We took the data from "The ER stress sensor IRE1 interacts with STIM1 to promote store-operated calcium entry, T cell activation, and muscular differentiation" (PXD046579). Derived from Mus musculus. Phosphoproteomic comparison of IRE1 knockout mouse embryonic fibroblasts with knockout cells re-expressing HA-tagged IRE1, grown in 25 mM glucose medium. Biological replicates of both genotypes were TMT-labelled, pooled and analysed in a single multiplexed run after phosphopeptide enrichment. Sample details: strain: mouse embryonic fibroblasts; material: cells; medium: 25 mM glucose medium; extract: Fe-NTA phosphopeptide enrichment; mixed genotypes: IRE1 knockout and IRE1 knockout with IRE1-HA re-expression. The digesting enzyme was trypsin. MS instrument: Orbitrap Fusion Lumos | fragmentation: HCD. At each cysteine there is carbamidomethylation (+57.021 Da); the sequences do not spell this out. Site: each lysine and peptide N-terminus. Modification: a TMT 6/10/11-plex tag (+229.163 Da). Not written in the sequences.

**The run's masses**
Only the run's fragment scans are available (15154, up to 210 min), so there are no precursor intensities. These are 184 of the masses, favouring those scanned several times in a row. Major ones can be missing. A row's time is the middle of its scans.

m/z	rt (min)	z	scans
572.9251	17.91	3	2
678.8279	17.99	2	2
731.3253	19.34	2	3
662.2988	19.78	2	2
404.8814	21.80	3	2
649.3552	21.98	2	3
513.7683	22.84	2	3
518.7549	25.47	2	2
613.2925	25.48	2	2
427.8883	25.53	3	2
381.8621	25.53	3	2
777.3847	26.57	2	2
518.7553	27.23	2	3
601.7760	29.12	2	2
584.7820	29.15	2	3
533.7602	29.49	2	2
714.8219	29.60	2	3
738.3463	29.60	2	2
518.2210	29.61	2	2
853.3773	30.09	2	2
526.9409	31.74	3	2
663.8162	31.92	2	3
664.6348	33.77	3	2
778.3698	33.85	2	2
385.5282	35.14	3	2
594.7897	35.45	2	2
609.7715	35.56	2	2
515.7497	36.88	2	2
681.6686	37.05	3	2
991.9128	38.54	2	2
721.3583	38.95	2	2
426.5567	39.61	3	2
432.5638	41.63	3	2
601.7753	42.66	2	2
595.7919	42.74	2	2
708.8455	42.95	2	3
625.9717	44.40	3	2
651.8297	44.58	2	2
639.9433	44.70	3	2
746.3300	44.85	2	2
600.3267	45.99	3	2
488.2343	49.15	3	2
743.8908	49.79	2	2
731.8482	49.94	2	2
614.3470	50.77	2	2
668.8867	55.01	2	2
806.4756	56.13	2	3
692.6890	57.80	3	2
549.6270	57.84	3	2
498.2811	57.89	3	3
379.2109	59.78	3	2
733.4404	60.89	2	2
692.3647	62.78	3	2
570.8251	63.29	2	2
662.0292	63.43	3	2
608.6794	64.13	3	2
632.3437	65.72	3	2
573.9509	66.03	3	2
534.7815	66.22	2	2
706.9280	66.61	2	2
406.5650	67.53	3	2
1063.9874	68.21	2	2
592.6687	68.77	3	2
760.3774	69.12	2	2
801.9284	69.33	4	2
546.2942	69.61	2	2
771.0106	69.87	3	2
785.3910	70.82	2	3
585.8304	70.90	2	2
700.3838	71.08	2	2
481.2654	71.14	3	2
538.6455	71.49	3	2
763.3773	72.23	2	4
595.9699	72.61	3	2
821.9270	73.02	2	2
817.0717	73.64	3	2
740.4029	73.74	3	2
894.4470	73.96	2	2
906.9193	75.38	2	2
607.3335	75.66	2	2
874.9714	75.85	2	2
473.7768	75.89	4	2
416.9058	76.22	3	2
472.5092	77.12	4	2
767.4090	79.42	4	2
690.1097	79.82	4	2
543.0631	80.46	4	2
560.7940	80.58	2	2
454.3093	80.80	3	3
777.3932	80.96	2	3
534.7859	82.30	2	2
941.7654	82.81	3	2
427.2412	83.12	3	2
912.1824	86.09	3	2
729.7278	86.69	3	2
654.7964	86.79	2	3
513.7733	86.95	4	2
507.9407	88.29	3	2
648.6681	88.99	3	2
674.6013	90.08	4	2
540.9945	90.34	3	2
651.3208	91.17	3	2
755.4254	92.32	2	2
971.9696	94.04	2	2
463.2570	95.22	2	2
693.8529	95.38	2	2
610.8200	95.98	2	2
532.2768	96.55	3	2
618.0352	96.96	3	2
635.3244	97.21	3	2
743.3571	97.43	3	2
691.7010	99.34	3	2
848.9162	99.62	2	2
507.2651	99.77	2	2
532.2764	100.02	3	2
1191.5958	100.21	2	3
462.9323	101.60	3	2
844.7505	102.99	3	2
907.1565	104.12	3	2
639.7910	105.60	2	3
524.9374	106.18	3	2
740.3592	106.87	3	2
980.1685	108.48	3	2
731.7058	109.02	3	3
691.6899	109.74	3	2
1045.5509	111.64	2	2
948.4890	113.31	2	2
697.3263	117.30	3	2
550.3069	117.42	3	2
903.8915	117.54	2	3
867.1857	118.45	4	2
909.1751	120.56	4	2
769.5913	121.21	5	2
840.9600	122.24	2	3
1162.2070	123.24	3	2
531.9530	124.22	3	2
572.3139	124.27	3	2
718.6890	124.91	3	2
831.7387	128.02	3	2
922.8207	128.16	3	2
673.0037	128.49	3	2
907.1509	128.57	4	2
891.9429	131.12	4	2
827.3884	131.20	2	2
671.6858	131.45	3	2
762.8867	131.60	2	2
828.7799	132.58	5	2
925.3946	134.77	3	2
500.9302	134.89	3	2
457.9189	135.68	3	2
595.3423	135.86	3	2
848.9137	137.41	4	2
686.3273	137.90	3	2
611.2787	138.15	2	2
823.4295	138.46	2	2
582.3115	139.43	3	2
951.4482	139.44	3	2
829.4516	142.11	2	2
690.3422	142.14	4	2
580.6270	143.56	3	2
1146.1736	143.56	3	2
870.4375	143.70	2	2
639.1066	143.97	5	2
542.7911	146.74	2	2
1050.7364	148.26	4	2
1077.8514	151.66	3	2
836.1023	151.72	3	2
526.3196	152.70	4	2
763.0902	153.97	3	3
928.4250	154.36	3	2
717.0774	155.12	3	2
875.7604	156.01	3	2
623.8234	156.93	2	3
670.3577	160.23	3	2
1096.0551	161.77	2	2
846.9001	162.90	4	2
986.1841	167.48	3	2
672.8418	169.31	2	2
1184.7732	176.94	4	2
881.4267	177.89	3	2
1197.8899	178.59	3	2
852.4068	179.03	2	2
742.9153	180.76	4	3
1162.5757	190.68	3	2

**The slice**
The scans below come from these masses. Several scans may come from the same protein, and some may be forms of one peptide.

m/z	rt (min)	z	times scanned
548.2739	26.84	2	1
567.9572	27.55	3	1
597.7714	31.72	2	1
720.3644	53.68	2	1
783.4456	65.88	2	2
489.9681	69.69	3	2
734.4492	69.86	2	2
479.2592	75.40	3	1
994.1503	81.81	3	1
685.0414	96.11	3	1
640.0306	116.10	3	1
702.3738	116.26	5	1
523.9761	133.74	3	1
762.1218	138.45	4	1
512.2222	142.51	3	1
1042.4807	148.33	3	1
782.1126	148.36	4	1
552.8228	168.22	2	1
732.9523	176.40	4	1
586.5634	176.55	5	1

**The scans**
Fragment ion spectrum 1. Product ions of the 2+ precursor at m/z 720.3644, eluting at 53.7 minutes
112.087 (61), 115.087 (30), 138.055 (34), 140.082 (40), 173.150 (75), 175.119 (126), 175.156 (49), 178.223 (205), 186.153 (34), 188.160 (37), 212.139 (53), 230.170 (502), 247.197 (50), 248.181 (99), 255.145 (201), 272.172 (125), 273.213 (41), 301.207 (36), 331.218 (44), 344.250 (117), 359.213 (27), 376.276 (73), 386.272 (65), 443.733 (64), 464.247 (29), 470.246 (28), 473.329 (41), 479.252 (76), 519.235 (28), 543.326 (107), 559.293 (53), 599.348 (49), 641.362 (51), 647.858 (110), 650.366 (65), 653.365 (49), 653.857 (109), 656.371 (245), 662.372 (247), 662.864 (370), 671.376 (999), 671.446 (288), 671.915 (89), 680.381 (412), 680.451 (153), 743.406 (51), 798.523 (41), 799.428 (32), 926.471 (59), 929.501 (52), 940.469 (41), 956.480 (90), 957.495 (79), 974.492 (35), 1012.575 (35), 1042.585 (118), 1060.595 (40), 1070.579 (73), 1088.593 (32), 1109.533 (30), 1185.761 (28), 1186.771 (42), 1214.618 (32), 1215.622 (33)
Peak annotations: y1 +R (175.12); y2 +P (272.17); y5 +SAL (543.33); y7 +AE (743.41); b1 +R (386.27); y2-NH3 (255.15); y10-H3PO4 (956.48); b4-H3PO4 (599.35); b6-H3PO4 (799.43); b7-H3PO4++ (443.73); b8-H3PO4 (957.50); b8-H3PO4++ (479.25); b8-H2O++ (519.24); b9-H3PO4 (1070.58); precursor-H3PO4++ (671.38); R-NH3 immonium (112.09); whole tag (230.17)
Likeliest peptide: RGSS[Phospho]AESALPR
Est. probability: 0.75
Not ruled out: RGS[Phospho]SAESALPR (confidence 0.25)
Localization is not certain.
Protein: Striated muscle-specific serine/threonine-protein kinase (Speg, Q62407)

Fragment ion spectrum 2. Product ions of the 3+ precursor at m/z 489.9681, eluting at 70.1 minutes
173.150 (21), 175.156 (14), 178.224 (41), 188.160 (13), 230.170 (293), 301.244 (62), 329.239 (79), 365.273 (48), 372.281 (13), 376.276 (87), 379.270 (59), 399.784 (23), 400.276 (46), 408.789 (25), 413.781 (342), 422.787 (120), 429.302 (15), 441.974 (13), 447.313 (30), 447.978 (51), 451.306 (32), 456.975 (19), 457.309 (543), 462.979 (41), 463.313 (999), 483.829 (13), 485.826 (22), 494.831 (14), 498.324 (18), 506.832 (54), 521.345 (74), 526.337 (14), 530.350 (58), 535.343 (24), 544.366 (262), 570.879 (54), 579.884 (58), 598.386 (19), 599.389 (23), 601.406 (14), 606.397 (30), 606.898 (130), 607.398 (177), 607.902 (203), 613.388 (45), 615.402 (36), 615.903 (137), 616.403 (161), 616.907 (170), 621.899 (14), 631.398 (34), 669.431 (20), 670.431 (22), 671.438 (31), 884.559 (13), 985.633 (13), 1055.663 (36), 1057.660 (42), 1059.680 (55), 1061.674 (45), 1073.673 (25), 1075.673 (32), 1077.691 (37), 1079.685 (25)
Peak annotations: y1 +K (376.28); y2 +A (447.31); y3 +P (544.37); b1 +V (329.24); b2 +A (400.28); b3++ +K (379.27); y2-H2O (429.30); y4-H3PO4 (613.39); y5-H3PO4++ (485.83); y6-H3PO4++ (521.35); b4-H3PO4++ (413.78); a1 (301.24); a2 (372.28); precursor-H3PO4+++ (457.31); whole tag (230.17)
Likeliest peptide: VAKS[Phospho]PAK
Est. probability: 0.99
Protein: Histone H1.1 (H1-1, P43275)

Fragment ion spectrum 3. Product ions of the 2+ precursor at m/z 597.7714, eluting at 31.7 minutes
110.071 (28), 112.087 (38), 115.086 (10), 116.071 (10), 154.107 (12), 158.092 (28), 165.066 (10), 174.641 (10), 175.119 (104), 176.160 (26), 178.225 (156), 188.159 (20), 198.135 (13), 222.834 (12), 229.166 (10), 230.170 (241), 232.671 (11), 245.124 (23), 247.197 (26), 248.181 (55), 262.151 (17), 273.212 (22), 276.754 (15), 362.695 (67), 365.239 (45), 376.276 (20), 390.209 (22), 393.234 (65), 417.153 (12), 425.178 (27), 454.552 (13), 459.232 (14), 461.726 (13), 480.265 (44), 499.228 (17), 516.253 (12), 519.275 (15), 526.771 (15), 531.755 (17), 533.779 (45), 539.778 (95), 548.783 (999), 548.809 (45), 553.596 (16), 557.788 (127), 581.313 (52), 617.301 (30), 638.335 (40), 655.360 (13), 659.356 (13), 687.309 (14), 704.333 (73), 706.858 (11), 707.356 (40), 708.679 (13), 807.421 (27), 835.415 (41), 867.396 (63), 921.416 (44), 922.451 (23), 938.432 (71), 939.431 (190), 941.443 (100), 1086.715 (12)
Peak annotations: y1 +R (175.12); y2 +S (262.15); y3 +Q (390.21); b1 +Y (393.23); b2 +S (480.27); b3 +T (581.31); b4 +G (638.34); y1-NH3 (158.09); y2-NH3 (245.12); y4-H3PO4 (459.23); y5-H3PO4 (516.25); y6-H3PO4 (617.30); y7-H3PO4 (704.33); b5-H3PO4 (707.36); b6-H3PO4 (835.42); b7-H3PO4 (922.45); a1 (365.24); precursor-H3PO4++ (548.78); R-NH3 immonium (112.09); whole tag (230.17)
Likeliest peptide: YSTGS[Phospho]QSR
Est. probability: 0.99
Protein: Adhesion G protein-coupled receptor L3 (Adgrl3, Q80TS3)

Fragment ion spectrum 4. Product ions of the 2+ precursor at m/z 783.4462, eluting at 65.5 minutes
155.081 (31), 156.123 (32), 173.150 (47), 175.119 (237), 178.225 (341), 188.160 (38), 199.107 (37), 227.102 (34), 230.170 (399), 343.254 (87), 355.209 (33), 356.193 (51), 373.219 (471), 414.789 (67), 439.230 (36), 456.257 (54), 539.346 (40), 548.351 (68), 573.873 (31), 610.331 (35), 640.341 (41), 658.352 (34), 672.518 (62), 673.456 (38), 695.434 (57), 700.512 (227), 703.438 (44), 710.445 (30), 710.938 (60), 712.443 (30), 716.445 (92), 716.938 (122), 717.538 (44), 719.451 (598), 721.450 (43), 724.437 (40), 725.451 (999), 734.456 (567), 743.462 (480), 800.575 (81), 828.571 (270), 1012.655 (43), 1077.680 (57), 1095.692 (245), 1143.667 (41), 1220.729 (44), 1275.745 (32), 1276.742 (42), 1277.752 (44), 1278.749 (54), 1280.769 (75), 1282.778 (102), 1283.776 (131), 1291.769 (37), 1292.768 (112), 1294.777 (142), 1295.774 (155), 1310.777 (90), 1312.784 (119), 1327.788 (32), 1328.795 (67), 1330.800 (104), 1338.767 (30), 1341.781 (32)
Peak annotations: y1 +R (175.12); y3 +PT (373.22); b1 +L (343.25); b2 +K (700.51); b3 +Q (828.57); b5 +PS (1012.66); y3-H2O (355.21); y3-NH3 (356.19); y4-H3PO4 (456.26); y6-H3PO4 (640.34); b6-H3PO4 (1095.69); b6-H3PO4++ (548.35); a2 (672.52); a3 (800.58); precursor-H3PO4++ (734.46); whole tag (230.17)
Likeliest peptide: LKQPST[Phospho]PTR
Est. probability: 0.99
Protein: Dual specificity mitogen-activated protein kinase kinase 2 (Map2k2, Q63932)

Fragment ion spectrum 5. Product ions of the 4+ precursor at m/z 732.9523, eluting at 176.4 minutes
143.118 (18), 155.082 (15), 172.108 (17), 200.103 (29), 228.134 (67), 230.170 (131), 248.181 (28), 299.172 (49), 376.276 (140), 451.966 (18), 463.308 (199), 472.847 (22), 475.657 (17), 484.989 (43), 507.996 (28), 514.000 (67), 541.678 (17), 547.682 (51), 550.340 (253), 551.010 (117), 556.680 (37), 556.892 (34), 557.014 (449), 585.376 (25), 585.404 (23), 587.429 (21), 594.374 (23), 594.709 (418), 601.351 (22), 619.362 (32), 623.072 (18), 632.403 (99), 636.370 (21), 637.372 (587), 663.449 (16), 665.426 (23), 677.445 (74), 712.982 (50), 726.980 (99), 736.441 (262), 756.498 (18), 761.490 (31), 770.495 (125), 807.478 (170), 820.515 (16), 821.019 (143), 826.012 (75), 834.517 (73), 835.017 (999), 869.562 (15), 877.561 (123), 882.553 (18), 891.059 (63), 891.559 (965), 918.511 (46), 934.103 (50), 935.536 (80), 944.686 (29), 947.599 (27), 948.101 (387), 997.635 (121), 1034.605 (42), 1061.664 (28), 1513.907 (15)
Peak annotations: y1 +K (376.28); y2 +S (463.31); y3 +S (550.34); y4 +S (637.37); y5 +V (736.44); y6 +A (807.48); y7 +Q (935.54); y8 +V (1034.61); b1 +K (587.43); b2 +K (944.69); b2++ (472.85); b4++ +PA (556.89); b5++ +G (585.40); b7++ +PS (677.45); b7+++ (451.97); b8++ +V (726.98); b8+++ (484.99); b9++ +S (770.50); b9+++ (514.00); b10++ +E (835.02); b10+++ (557.01); b11++ +L (891.56); b11+++ (594.71); b12++ +I (948.10); b12+++ (632.40); b13++ +V (997.64); b13+++ (665.43); b14++ +Q (1061.66); y4-H2O (619.36); y7-NH3 (918.51); b9-H2O++ (761.49); b10-H2O++ (826.01); b11-H2O++ (882.55); int(GP) (155.08); int(QA-CO) (172.11); int(QA) (200.10); int(VQ) (228.13); int(VQA) (299.17); whole tag (230.17)
Likeliest peptide: KKPAGPSVSELIVQAVSSSK
Est. probability: 0.99
Protein: Histone H1.1 (H1-1, P43275)

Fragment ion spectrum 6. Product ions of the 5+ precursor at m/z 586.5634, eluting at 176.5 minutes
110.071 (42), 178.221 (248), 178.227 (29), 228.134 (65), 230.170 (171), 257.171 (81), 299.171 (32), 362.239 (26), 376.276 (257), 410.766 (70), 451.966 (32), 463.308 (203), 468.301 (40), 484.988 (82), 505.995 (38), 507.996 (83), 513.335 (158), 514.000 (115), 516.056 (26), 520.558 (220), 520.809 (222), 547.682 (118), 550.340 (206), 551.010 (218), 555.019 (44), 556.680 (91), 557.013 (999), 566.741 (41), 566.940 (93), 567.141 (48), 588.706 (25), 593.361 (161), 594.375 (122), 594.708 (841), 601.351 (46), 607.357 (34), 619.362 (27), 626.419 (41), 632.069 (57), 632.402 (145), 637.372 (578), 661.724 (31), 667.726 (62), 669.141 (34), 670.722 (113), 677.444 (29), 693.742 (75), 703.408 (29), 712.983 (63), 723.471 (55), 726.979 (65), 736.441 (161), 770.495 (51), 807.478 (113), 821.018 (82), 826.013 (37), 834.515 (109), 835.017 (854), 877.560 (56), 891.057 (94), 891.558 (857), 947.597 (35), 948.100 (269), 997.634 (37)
Same neutral mass as scan 5, at another charge and at about the same time. The peaks in common include that scan's b12+++, b13++, y1, y2, y3, y4, y5 and y6.
Peak annotations: y1 +K (376.28); y2 +S (463.31); y3 +S (550.34); y4 +S (637.37); y5 +V (736.44); y6 +A (807.48); b7++ (677.44); b7+++ (451.97); b8++ +V (726.98); b8+++ (484.99); b9++ +S (770.50); b9+++ (514.00); b10++ +E (835.02); b10+++ (557.01); b11++ +L (891.56); b11+++ (594.71); b12++ +I (948.10); b12+++ (632.40); b13++ +V (997.63); y4-H2O (619.36); b10-H2O++ (826.01); int(VQ) (228.13); int(VQA) (299.17); whole tag (230.17)
Likeliest peptide: KKPAGPSVSELIVQAVSSSK
Est. probability: 0.99
Protein: Histone H1.1 (H1-1, P43275)

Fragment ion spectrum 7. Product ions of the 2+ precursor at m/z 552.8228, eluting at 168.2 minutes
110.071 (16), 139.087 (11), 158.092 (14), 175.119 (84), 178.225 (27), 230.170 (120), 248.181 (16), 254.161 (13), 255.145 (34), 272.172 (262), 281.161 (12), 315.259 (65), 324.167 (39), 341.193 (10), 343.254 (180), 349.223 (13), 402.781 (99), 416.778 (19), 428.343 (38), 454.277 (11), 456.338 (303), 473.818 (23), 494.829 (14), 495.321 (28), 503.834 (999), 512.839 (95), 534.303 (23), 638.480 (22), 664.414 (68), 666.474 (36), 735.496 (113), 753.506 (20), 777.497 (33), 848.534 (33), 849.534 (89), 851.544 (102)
Peak annotations: y1 +R (175.12); y2 +P (272.17); b1 +L (343.25); b2 +L (456.34); b4 +PL (666.47); y1-NH3 (158.09); y2-H2O (254.16); y2-NH3 (255.15); y3-H3PO4 (341.19); y4-H3PO4 (454.28); y6-H3PO4 (664.41); b5-H3PO4 (735.50); a1 (315.26); a2 (428.34); a4 (638.48); precursor-H3PO4++ (503.83); whole tag (230.17)
Likeliest peptide: LLPLS[Phospho]PR
Est. probability: 0.99
Protein: Cell division control protein 6 homolog (Cdc6, O89033)

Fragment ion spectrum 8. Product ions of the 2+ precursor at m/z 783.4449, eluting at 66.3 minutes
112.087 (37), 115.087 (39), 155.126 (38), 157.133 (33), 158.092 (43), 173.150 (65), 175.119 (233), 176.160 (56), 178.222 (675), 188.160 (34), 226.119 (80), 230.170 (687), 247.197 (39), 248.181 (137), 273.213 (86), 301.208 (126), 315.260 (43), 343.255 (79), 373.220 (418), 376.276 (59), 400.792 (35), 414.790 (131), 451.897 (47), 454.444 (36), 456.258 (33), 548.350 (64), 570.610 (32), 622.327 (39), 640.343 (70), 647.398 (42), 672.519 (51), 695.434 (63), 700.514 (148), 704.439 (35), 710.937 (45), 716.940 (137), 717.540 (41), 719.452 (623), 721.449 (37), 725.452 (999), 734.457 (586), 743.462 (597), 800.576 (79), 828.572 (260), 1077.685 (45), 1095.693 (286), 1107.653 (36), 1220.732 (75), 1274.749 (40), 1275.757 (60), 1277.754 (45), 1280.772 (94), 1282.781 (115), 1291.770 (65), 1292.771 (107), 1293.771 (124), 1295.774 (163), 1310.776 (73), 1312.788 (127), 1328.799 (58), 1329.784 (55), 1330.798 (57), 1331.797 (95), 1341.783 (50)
Same precursor as scan 4. The peaks in common include that scan's b1, b2, b3, y1 and y3.
Peak annotations: y1 +R (175.12); y3 +PT (373.22); b1 +L (343.26); b2 +K (700.51); b3 +Q (828.57); y1-NH3 (158.09); y4-H3PO4 (456.26); y6-H3PO4 (640.34); b6-H3PO4 (1095.69); b6-H3PO4++ (548.35); b8-H3PO4++ (647.40); a1 (315.26); a2 (672.52); a3 (800.58); precursor-H3PO4++ (734.46); R-NH3 immonium (112.09); whole tag (230.17)
Likeliest peptide: LKQPST[Phospho]PTR
Est. probability: 0.95
Protein: Dual specificity mitogen-activated protein kinase kinase 2 (Map2k2, Q63932)

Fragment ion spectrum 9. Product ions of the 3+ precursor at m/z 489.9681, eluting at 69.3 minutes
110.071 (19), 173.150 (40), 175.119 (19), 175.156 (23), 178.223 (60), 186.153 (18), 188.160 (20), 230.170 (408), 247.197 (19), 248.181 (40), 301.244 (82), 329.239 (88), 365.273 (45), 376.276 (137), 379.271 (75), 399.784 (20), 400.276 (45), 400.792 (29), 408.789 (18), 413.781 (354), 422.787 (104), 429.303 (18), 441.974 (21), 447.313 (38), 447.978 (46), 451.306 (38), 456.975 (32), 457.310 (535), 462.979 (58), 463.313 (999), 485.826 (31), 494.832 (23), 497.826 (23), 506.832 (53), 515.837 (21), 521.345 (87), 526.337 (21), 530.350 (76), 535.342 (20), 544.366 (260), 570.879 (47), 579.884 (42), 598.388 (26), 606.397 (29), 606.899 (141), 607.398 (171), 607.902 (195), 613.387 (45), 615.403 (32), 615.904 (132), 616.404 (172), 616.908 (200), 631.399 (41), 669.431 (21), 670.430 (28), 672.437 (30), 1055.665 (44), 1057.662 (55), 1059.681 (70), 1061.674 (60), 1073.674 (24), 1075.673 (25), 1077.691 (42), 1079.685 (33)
The same precursor as scan 2. The peaks in common include scan 2's b1, b2, b3++, y1, y2 and y3.
Peak annotations: y1 +K (376.28); y2 +A (447.31); y3 +P (544.37); b1 +V (329.24); b2 +A (400.28); b3++ +K (379.27); y2-H2O (429.30); y4-H3PO4 (613.39); y5-H3PO4++ (485.83); y6-H3PO4++ (521.35); b4-H3PO4++ (413.78); b6-H3PO4++ (497.83); a1 (301.24); precursor-H3PO4+++ (457.31); whole tag (230.17)
Likeliest peptide: VAKS[Phospho]PAK
Est. probability: 0.99
Protein: Histone H1.1 (H1-1, P43275)

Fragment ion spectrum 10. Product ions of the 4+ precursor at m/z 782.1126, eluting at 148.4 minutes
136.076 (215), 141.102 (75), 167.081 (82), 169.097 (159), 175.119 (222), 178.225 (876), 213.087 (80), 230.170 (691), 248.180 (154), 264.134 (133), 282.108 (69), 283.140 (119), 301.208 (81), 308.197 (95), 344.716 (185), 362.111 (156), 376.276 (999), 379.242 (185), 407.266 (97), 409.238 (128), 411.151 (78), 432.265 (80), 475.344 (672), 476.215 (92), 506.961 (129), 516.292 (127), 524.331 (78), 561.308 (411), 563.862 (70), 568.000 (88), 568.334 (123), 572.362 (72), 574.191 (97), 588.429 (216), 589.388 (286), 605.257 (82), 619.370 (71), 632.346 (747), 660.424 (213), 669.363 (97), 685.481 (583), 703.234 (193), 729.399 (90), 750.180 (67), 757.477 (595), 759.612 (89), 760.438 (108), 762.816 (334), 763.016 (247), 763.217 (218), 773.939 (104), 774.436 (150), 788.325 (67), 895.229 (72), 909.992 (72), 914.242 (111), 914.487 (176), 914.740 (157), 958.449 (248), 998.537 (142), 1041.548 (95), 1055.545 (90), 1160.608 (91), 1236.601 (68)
Peak annotations: y1 +K (376.28); y2 +V (475.34); y3 +N (589.39); y4 +A (660.42); y5 +P (757.48); y5++ (379.24); b2 +TT (432.27); b3 +E (561.31); b4 +A (632.35); b5 +P (729.40); y3-NH3 (572.36); b7-H3PO4 (958.45); int(PAN) (283.14); int(PPS[Phospho]) (362.11); int(PPS[Phospho]PD) (574.19); int(PPS[Phospho]PDE) (703.23); whole tag (230.17)
Likeliest peptide: TTEAPCS[Phospho]PGSQQPPS[Phospho]PDELPANVK
Est. probability: 0.60
Not ruled out: TTEAPCS[Phospho]PGS[Phospho]QQPPSPDELPANVK (confidence 0.25)
Localization is not certain.
Protein: Isoform 1 of Protein scribble homolog (Scrib, Q80U72-1)

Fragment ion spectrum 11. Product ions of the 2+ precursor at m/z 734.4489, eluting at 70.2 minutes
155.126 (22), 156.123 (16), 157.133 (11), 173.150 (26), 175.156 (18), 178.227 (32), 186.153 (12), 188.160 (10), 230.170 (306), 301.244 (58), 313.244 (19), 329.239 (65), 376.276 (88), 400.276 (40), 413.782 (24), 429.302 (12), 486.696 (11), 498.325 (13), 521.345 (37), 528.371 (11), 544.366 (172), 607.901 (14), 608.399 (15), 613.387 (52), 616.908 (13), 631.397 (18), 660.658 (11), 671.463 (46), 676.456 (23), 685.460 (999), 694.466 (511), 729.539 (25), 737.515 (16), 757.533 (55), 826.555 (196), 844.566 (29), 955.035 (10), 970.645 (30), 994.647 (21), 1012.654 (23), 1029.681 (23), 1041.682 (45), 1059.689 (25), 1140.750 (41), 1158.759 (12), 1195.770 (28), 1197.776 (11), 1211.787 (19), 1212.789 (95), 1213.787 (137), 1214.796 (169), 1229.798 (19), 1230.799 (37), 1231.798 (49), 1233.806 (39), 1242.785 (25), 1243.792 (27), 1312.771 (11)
Same neutral mass as scan 2, in a different charge state and at about the same time. Shared peaks include scan 2's b1, b2, y1 and y3.
Peak annotations: y1 +K (376.28); y3 +PA (544.37); b1 +V (329.24); b2 +A (400.28); b3 +K (757.53); y2-H2O (429.30); y4-H3PO4 (613.39); y5-H3PO4 (970.65); y6-H3PO4 (1041.68); y6-H3PO4++ (521.35); b4-H3PO4 (826.56); b4-H3PO4++ (413.78); b6-H3PO4 (994.65); a1 (301.24); a3 (729.54); precursor-H3PO4++ (685.46); whole tag (230.17)
Likeliest peptide: VAKS[Phospho]PAK
Est. probability: 0.99
Protein: Histone H1.1 (H1-1, P43275)

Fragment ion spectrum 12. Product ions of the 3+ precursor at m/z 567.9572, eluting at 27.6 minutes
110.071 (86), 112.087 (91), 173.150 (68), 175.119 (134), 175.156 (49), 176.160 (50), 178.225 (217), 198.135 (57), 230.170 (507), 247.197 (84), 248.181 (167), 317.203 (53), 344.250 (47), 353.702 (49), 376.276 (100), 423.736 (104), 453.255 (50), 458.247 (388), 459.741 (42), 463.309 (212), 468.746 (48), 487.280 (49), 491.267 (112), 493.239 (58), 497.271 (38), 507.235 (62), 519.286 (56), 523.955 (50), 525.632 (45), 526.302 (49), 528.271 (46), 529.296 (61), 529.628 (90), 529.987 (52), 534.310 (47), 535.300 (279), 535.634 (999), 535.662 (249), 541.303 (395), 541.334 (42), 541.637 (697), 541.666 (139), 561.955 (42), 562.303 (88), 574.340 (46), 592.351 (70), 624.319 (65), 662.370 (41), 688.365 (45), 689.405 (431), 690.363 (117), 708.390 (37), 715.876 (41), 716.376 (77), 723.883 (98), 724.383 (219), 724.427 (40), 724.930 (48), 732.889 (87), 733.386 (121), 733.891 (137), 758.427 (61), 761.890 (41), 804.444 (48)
Peak annotations: y1 +K (376.28); y2 +S (463.31); y3 +E (592.35); y4 +P (689.41); b1 +S (317.20); b3 +SS (491.27); b4 +A (562.30); b5 +Q (690.36); b6++ +R (423.74); b7++ +S[Phospho] (507.24); y3-H2O (574.34); y5-H3PO4 (758.43); b7-H3PO4++ (458.25); a4 (534.31); a5 (662.37); precursor-H3PO4+++ (535.30); precursor-H2O+++ (561.96); R-NH3 immonium (112.09); whole tag (230.17)
Likeliest peptide: SSSAQRS[Phospho]PESK
Est. probability: 0.99
Protein: Cell division control protein 6 homolog (Cdc6, O89033)

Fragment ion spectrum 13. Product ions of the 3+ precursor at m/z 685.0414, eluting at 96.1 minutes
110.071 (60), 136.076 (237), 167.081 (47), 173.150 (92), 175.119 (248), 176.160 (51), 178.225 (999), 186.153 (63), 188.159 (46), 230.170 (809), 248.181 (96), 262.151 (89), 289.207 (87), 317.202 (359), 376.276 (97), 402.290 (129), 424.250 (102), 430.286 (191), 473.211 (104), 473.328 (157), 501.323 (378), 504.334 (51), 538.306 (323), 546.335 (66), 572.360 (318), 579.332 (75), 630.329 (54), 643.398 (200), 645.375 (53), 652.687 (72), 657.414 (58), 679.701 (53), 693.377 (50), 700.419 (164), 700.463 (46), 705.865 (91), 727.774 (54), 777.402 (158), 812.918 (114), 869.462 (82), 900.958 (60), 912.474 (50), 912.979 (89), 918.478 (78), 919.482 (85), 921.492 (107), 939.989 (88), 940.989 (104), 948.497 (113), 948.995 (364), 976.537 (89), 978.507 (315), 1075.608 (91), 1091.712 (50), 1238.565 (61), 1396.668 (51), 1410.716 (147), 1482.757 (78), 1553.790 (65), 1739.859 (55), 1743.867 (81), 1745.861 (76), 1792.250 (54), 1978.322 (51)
Peak annotations: y1 +R (175.12); y2 +S (262.15); y5++ +KNN (424.25); y6 +E (976.54); y7 +V (1075.61); y7++ (538.31); y10 +GYD (1410.72); y10++ (705.87); b1 +S (317.20); b2 +L (430.29); b3 +A (501.32); b4 +A (572.36); b5 +A (643.40); b6 +G (700.42); b8 +YD (978.51); y4-NH3 (473.21); a1 (289.21); a2 (402.29); a3 (473.33); Y immonium (136.08); whole tag (230.17)
Likeliest peptide: SLAAAGYDVEKNNSR
Est. probability: 0.99
Protein: Histone H1.1 (H1-1, P43275)

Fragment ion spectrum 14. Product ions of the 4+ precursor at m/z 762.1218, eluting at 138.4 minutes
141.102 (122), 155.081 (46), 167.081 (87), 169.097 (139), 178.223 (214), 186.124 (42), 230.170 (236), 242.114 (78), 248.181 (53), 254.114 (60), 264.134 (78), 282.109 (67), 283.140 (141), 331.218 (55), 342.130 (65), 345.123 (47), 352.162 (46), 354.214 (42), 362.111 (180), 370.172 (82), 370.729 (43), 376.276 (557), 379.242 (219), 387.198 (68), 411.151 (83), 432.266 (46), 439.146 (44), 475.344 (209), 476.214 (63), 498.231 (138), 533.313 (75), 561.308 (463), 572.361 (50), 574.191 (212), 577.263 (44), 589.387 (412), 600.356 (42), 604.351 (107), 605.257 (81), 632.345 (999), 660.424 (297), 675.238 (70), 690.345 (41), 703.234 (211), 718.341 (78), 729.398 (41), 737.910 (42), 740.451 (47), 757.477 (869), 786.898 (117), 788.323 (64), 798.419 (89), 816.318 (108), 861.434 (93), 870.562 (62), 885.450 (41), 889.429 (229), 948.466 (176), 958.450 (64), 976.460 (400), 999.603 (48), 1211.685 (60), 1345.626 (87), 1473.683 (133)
Peak annotations: y1 +K (376.28); y2 +V (475.34); y3 +N (589.39); y4 +A (660.42); y5 +P (757.48); y5++ (379.24); y6 +L (870.56); y7 +E (999.60); y9 +PD (1211.69); y12++ +PPS[Phospho] (786.90); b1 +T (331.22); b2 +T (432.27); b3 +E (561.31); b4 +A (632.35); b5 +P (729.40); b6 +C (889.43); b7 +S (976.46); b11 (1345.63); b12 +Q (1473.68); y3-NH3 (572.36); y5-NH3 (740.45); y5-NH3++ (370.73); y12-H3PO4++ (737.91); b7-H2O (958.45); a3 (533.31); a4 (604.35); a6 (861.43); a7 (948.47); int(AP-CO) (141.10); int(PG) (155.08); int(AP) (169.10); int(SPG) (242.11); int(PAN) (283.14); int(PDE) (342.13); int(PCS) (345.12); int(PPS[Phospho]) (362.11); int(PGSQ) (370.17); int(PGSQQ) (498.23); int(PPS[Phospho]PD) (574.19); int(PPS[Phospho]PDE) (703.23); whole tag (230.17)
Likeliest peptide: TTEAPCSPGSQQPPS[Phospho]PDELPANVK
Est. probability: 0.99
Protein: Isoform 1 of Protein scribble homolog (Scrib, Q80U72-1)

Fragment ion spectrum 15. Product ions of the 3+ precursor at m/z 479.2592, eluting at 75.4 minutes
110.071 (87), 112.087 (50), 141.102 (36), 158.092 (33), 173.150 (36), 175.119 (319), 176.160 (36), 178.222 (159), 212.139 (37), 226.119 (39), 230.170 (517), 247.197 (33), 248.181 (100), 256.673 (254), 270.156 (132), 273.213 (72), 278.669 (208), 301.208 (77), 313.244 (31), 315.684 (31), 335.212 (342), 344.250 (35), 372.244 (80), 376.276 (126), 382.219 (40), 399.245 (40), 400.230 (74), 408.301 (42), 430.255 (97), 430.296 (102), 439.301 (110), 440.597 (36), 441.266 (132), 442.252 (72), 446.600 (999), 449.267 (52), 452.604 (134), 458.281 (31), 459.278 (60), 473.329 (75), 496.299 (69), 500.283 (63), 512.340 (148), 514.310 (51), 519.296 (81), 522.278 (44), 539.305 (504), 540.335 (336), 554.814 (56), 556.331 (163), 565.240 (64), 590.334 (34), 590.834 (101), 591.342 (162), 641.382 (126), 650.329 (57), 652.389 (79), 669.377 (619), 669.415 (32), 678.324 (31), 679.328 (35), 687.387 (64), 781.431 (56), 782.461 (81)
Peak annotations: y1 +R (175.12); y3 +QR (459.28); y4 +P (556.33); y4++ (278.67); y5 +L (669.42); y5++ (335.21); y7++ +VE (449.27); b1 +A (301.21); b2 +A (372.24); y1-NH3 (158.09); y3-NH3 (442.25); y4-NH3 (539.31); y4-NH3++ (270.16); y5-NH3 (652.39); y6-NH3 (781.43); y9-H3PO4++ (519.30); b3-H3PO4 (441.27); b4-H3PO4 (540.34); b5-H3PO4 (669.38); b6-H3PO4 (782.46); a1 (273.21); a2 (344.25); precursor-H3PO4+++ (446.60); int(PQ) (226.12); int(PQR) (382.22); R-NH3 immonium (112.09); whole tag (230.17)
Likeliest peptide: AAS[Phospho]VELPQRR
Est. probability: 0.99
Protein: Striated muscle-specific serine/threonine-protein kinase (Speg, Q62407)

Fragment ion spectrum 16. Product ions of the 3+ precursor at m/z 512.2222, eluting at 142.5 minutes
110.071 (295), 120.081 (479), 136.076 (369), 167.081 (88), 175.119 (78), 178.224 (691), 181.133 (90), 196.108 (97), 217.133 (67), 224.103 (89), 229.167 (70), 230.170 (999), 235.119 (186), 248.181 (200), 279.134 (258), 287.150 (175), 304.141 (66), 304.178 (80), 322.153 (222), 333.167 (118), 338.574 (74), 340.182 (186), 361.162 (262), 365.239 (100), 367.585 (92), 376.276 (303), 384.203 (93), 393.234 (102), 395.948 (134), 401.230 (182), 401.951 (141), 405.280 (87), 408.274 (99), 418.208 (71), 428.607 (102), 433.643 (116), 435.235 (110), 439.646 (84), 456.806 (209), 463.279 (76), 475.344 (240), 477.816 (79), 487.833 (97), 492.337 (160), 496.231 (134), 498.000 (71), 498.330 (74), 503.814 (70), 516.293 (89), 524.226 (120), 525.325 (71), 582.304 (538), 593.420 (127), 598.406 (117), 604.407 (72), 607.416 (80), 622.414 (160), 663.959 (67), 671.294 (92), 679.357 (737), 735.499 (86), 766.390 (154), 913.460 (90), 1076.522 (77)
Peak annotations: -
Likeliest peptide: none found

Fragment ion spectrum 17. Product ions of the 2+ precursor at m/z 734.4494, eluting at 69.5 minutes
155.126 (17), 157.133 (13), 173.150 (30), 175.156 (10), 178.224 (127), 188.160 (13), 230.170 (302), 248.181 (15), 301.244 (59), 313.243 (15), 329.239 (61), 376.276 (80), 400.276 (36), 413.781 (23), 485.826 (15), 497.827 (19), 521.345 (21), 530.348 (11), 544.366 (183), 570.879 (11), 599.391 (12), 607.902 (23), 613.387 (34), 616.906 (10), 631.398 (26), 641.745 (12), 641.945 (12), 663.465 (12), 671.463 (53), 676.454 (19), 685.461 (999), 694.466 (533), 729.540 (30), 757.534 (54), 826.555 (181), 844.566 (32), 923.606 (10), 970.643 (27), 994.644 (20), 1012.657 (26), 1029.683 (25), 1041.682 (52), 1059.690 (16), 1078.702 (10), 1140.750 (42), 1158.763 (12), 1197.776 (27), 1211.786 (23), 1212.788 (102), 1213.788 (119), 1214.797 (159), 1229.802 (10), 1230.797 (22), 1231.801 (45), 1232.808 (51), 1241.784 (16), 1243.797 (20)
Same precursor as scan 11. Shared peaks include that scan's b1, b2, b3, y1 and y3.
Peak annotations: y1 +K (376.28); y3 +PA (544.37); b1 +V (329.24); b2 +A (400.28); b3 +K (757.53); y4-H3PO4 (613.39); y5-H3PO4 (970.64); y5-H3PO4++ (485.83); y6-H3PO4 (1041.68); y6-H3PO4++ (521.35); b4-H3PO4 (826.56); b4-H3PO4++ (413.78); b5-H3PO4 (923.61); b6-H3PO4 (994.64); b6-H3PO4++ (497.83); a1 (301.24); a3 (729.54); precursor-H3PO4++ (685.46); whole tag (230.17)
Likeliest peptide: VAKS[Phospho]PAK
Est. probability: 0.99
Protein: Histone H1.1 (H1-1, P43275)

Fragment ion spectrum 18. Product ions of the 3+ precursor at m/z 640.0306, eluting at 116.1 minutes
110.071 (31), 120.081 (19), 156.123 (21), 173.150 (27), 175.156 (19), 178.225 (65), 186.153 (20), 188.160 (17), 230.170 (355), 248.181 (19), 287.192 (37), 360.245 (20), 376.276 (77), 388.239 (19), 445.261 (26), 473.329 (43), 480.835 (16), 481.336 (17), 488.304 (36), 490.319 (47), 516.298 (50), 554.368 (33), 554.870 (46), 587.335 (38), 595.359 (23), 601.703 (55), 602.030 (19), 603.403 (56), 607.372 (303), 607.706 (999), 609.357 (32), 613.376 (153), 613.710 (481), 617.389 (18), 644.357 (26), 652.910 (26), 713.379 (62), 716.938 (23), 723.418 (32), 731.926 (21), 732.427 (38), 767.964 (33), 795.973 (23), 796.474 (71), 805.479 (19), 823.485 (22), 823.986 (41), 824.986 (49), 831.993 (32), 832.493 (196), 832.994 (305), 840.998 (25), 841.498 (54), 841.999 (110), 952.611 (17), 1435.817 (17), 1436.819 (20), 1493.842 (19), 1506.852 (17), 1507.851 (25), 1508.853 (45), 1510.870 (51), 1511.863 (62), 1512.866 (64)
Peak annotations: y1 +K (376.28); y2 +N (490.32); y3 +L (603.40); y4++ +K (480.84); y5++ +F (554.37); b1 +G (287.19); b2 +T (388.24); b3 +G (445.26); b4 +A (516.30); b5 +A (587.34); b6 +G (644.36); y7-H3PO4++ (617.39); y8-H3PO4++ (652.91); y10-H3PO4++ (716.94); b7-H3PO4 (713.38); b9-H3PO4++ (609.36); a2 (360.25); a4 (488.30); precursor-H3PO4+++ (607.37); F immonium (120.08); whole tag (230.17); y4++ 13C (481.34)
Likeliest peptide: GTGAAGS[Phospho]FKLNK
Est. probability: 0.99
Protein: Histone H1.1 (H1-1, P43275)

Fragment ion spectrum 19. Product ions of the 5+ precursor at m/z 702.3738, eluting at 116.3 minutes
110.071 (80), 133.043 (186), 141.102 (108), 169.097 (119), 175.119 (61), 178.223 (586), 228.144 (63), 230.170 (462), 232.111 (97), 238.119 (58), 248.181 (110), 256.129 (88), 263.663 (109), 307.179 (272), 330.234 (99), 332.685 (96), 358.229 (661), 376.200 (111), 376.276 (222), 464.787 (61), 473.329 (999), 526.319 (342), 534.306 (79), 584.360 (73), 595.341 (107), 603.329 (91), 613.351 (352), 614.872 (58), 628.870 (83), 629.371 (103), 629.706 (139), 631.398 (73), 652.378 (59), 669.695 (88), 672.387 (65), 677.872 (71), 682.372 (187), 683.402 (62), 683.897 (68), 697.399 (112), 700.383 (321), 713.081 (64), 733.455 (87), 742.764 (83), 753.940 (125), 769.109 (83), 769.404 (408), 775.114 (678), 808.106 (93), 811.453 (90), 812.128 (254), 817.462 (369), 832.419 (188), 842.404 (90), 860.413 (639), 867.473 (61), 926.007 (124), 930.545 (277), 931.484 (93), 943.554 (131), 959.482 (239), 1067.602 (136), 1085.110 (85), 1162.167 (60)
Peak annotations: y1 +K (376.28); y2 +P (473.33); y5 +DTQ (817.46); y6 +L (930.55); y7 +H (1067.60); y7++ (534.31); y12++ (943.55); y12+++ (629.37); b1 +Q (358.23); b3 +PA (526.32); b4 +S (613.35); b5 +S (700.38); b6 +C (860.41); b7 +V (959.48); y3-NH3 (584.36); y17-H3PO4++ (1162.17); b4-H2O (595.34); b5-H2O (682.37); b6-H2O (842.40); a1 (330.23); a5 (672.39); a6 (832.42); a7 (931.48); int(PA-CO) (141.10); int(PA) (169.10); int(PAS-H2O) (238.12); int(PAS) (256.13); H immonium (110.07); C(cam) immonium (133.04); whole tag (230.17); y12+++ 13C (629.71)
Likeliest peptide: QPASSCVQPASLS[Phospho]PHKNLHLDTQPK
Est. probability: 0.75
Not ruled out: QPASSCVQPAS[Phospho]LSPHKNLHLDTQPK (confidence 0.25)
Localization is not certain.
Protein: Protein Spindly (Spdl1, Q923A2)

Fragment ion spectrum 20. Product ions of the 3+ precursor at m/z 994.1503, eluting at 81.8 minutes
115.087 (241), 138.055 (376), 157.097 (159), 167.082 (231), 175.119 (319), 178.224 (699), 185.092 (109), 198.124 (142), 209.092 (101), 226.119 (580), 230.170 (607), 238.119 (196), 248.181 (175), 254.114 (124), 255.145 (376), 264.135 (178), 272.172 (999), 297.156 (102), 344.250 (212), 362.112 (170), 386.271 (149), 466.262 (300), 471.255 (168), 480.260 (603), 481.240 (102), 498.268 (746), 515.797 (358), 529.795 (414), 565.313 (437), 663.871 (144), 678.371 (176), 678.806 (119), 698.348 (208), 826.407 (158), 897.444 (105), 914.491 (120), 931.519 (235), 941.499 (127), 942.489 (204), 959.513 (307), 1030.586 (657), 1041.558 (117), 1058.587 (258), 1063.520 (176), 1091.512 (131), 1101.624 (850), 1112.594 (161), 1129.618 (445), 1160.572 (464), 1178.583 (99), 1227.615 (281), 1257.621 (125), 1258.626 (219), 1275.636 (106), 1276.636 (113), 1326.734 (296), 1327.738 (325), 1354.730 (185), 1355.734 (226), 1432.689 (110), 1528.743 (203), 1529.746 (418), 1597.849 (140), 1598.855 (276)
Peak annotations: y1 +R (175.12); y2 +P (272.17); y4 +PE (498.27); y6 +AE (698.35); y7 +Q (826.41); y8 +A (897.44); y11 +PSP (1178.58); y12 +P (1275.64); b1 +R (386.27); b8 (959.51); b8++ (480.26); b9 +V (1058.59); b9++ (529.80); b10 +A (1129.62); b10++ (565.31); b12 +PQ (1354.73); y2-NH3 (255.15); y4-NH3 (481.24); y10-H2O (1063.52); y11-H2O (1160.57); y12-H2O (1257.62); y15-H3PO4 (1528.74); b8-H2O (941.50); b8-NH3 (942.49); b8-H2O++ (471.26); b9-NH3 (1041.56); b10-NH3 (1112.59); a8 (931.52); a9 (1030.59); a10 (1101.62); a12 (1326.73); int(SP-CO) (157.10); int(SP-H2O) (167.08); int(SP) (185.09); int(PQ-CO) (198.12); int(PQ) (226.12); int(APQ) (297.16); int(S[Phospho]PP) (362.11); whole tag (230.17); y12 13C (1276.64); a12 13C (1327.74); b12 13C (1355.73)
Likeliest peptide: RSPASSGSVAPQPSS[Phospho]PPSPAQAEPEPR
Est. probability: 0.80
Not ruled out: RSPASSGSVAPQPS[Phospho]SPPSPAQAEPEPR (confidence 0.10); RSPASSGSVAPQPSSPPS[Phospho]PAQAEPEPR (confidence 0.10)
Localization is not certain.
Protein: DNA-binding protein SMUBP-2 (Ighmbp2, P40694)

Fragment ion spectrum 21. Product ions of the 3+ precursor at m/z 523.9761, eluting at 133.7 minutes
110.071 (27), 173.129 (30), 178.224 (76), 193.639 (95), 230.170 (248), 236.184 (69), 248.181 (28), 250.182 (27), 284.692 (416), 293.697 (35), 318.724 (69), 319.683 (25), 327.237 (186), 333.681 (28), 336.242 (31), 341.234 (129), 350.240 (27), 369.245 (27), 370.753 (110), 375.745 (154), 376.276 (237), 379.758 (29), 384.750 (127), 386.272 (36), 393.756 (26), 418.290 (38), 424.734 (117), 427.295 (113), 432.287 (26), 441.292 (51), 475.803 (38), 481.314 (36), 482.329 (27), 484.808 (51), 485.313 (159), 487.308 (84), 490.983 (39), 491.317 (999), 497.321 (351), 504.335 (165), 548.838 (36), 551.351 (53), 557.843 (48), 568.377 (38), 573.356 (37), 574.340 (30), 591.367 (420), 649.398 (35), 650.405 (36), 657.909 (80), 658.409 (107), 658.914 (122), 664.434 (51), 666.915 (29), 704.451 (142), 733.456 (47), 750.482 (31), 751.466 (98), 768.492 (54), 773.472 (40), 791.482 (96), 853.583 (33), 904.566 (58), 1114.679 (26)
Peak annotations: y1 +K (376.28); y2 +Q (504.34); y3 +S (591.37); y4 +L (704.45); y5 +S (791.48); y6 +L (904.57); b1 +R (386.27); b1++ (193.64); b2++ +L (250.18); b3++ +S[Phospho] (333.68); y2-NH3 (487.31); y3-H2O (573.36); y3-NH3 (574.34); y5-H2O (773.47); b2-NH3 (482.33); b3-H3PO4 (568.38); b3-H3PO4++ (284.69); b4-H3PO4++ (341.23); b5-H3PO4 (768.49); b5-H3PO4++ (384.75); b5-H2O++ (424.73); b6-H3PO4++ (441.29); b7-H3PO4++ (484.81); b8-H3PO4++ (548.84); precursor-H3PO4+++ (491.32); whole tag (230.17)
Likeliest peptide: RLS[Phospho]LSLSQK
Est. probability: 0.99
Protein: Striated muscle-specific serine/threonine-protein kinase (Speg, Q62407)

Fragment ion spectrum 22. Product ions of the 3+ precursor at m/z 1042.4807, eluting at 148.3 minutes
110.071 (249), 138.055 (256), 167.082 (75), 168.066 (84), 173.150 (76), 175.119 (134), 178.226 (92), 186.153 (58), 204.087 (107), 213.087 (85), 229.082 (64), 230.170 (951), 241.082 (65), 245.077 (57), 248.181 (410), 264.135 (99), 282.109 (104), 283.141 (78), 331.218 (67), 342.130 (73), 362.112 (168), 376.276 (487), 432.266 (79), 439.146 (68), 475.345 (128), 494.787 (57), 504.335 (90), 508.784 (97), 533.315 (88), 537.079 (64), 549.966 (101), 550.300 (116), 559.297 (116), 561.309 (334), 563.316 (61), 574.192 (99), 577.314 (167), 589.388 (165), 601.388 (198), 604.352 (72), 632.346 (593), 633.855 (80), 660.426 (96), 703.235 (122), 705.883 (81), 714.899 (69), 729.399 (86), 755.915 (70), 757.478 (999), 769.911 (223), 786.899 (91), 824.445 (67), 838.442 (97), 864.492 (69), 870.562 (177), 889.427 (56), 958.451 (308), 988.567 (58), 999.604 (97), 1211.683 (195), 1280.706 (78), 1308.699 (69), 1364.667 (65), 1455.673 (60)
Compared with scan 14, this peptide measures about 79.96 Da heavier. The peaks in common include that scan's y2, y3, y4, y5, y6, y7, y9 and y12++.
Peak annotations: y1 +K (376.28); y2 +V (475.35); y3 +N (589.39); y4 +A (660.43); y5 +P (757.48); y6 +L (870.56); y7 +E (999.60); y9 +PD (1211.68); y12++ +PPS[Phospho] (786.90); b1 +T (331.22); b2 +T (432.27); b3 +E (561.31); b4 +A (632.35); b5 +P (729.40); b6 +C (889.43); y10-H3PO4 (1280.71); b7-H3PO4 (958.45); b12-H3PO4 (1455.67); a3 (533.32); a4 (604.35); int(PD) (213.09); int(DE) (245.08); int(PAN) (283.14); int(PDE) (342.13); int(PPS[Phospho]) (362.11); int(PPS[Phospho]PD) (574.19); int(PPS[Phospho]PDE) (703.24); whole tag (230.17)
Likeliest peptide: TTEAPCS[Phospho]PGSQQPPS[Phospho]PDELPANVK
Est. probability: 0.95
Protein: Isoform 1 of Protein scribble homolog (Scrib, Q80U72-1)

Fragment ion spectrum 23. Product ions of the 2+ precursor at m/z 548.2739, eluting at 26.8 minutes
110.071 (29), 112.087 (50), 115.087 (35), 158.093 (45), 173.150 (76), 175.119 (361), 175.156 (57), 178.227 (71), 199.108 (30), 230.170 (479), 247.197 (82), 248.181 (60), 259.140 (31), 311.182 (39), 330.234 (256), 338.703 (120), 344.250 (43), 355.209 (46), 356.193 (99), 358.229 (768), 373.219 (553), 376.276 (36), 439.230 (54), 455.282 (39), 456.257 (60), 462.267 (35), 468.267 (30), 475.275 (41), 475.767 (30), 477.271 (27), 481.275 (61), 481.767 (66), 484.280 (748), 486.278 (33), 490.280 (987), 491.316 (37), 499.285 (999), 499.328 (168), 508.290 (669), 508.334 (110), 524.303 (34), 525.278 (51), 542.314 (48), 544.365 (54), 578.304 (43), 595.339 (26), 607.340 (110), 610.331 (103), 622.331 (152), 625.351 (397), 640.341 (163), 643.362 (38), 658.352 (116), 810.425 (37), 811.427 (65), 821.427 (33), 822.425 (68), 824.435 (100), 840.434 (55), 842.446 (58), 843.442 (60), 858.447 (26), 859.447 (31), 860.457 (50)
Against scan 8, the neutral mass is about 470.34 Da lighter. Recurring here: that scan's y1 and y3. Moved by the same mass: that scan's b3 to 358.23 (b1 here).
Peak annotations: y1 +R (175.12); y3 +PT (373.22); b1 +Q (358.23); b2 +P (455.28); b3 +S (542.31); y1-NH3 (158.09); y2-NH3 (259.14); y3-H2O (355.21); y3-NH3 (356.19); y4-H3PO4 (456.26); y6-H3PO4 (640.34); b3-H2O (524.30); b4-H3PO4 (625.35); a1 (330.23); precursor-H3PO4++ (499.29); int(PT) (199.11); R-NH3 immonium (112.09); whole tag (230.17)
Likeliest peptide: QPST[Phospho]PTR
Est. probability: 0.99
Protein: Dual specificity mitogen-activated protein kinase kinase 2 (Map2k2, Q63932)

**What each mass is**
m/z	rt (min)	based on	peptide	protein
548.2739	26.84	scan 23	QPST[Phospho]PTR	Map2k2
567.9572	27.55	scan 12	SSSAQRS[Phospho]PESK	Cdc6
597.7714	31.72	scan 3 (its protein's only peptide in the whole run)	YSTGS[Phospho]QSR	Adgrl3 (rests on one peptide)
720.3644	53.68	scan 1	RGSS[Phospho]AESALPR (site uncertain)	Speg
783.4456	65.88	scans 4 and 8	LKQPST[Phospho]PTR	Map2k2
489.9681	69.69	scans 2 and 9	VAKS[Phospho]PAK	H1-1
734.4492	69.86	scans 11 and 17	VAKS[Phospho]PAK	H1-1
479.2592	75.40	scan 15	AAS[Phospho]VELPQRR	Speg
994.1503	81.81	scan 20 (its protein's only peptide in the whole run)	RSPASSGSVAPQPSS[Phospho]PPSPAQAEPEPR (site uncertain)	Ighmbp2 (rests on one peptide)
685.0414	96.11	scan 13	SLAAAGYDVEKNNSR	H1-1
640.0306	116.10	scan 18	GTGAAGS[Phospho]FKLNK	H1-1
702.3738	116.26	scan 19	QPASSCVQPASLS[Phospho]PHKNLHLDTQPK (site uncertain)	Spdl1
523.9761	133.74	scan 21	RLS[Phospho]LSLSQK	Speg
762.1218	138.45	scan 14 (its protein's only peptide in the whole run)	TTEAPCSPGSQQPPS[Phospho]PDELPANVK	Scrib (rests on one peptide)
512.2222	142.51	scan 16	no label	-
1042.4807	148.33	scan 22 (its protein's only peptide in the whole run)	TTEAPCS[Phospho]PGSQQPPS[Phospho]PDELPANVK	Scrib (rests on one peptide)
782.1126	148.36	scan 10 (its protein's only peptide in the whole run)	TTEAPCS[Phospho]PGSQQPPS[Phospho]PDELPANVK (site uncertain)	Scrib (rests on one peptide)
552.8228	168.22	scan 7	LLPLS[Phospho]PR	Cdc6
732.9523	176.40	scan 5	KKPAGPSVSELIVQAVSSSK	H1-1
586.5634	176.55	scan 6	KKPAGPSVSELIVQAVSSSK	H1-1

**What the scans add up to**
- Scans 1, 15 and 21: 3 peptides of Striated muscle-specific serine/threonine-protein kinase (Speg, Q62407). These scans cover residues 2017-2027, 2040-2049 and 2411-2419 of its 3262 residues.
- Scans 2, 5, 6, 9, 11, 13, 17 and 18: 4 peptides of Histone H1.1 (H1-1, P43275). These scans cover residues 35-54, 67-81, 100-111 and 177-183 of its 213 residues.
- Scans 4, 8 and 23: 2 peptides of Dual specificity mitogen-activated protein kinase kinase 2 (Map2k2, Q63932). These scans cover residues 390-398 of its 401 residues.
- Scans 7 and 12: 2 peptides of Cell division control protein 6 homolog (Cdc6, O89033). These scans cover residues 51-57 and 123-133 of its 562 residues.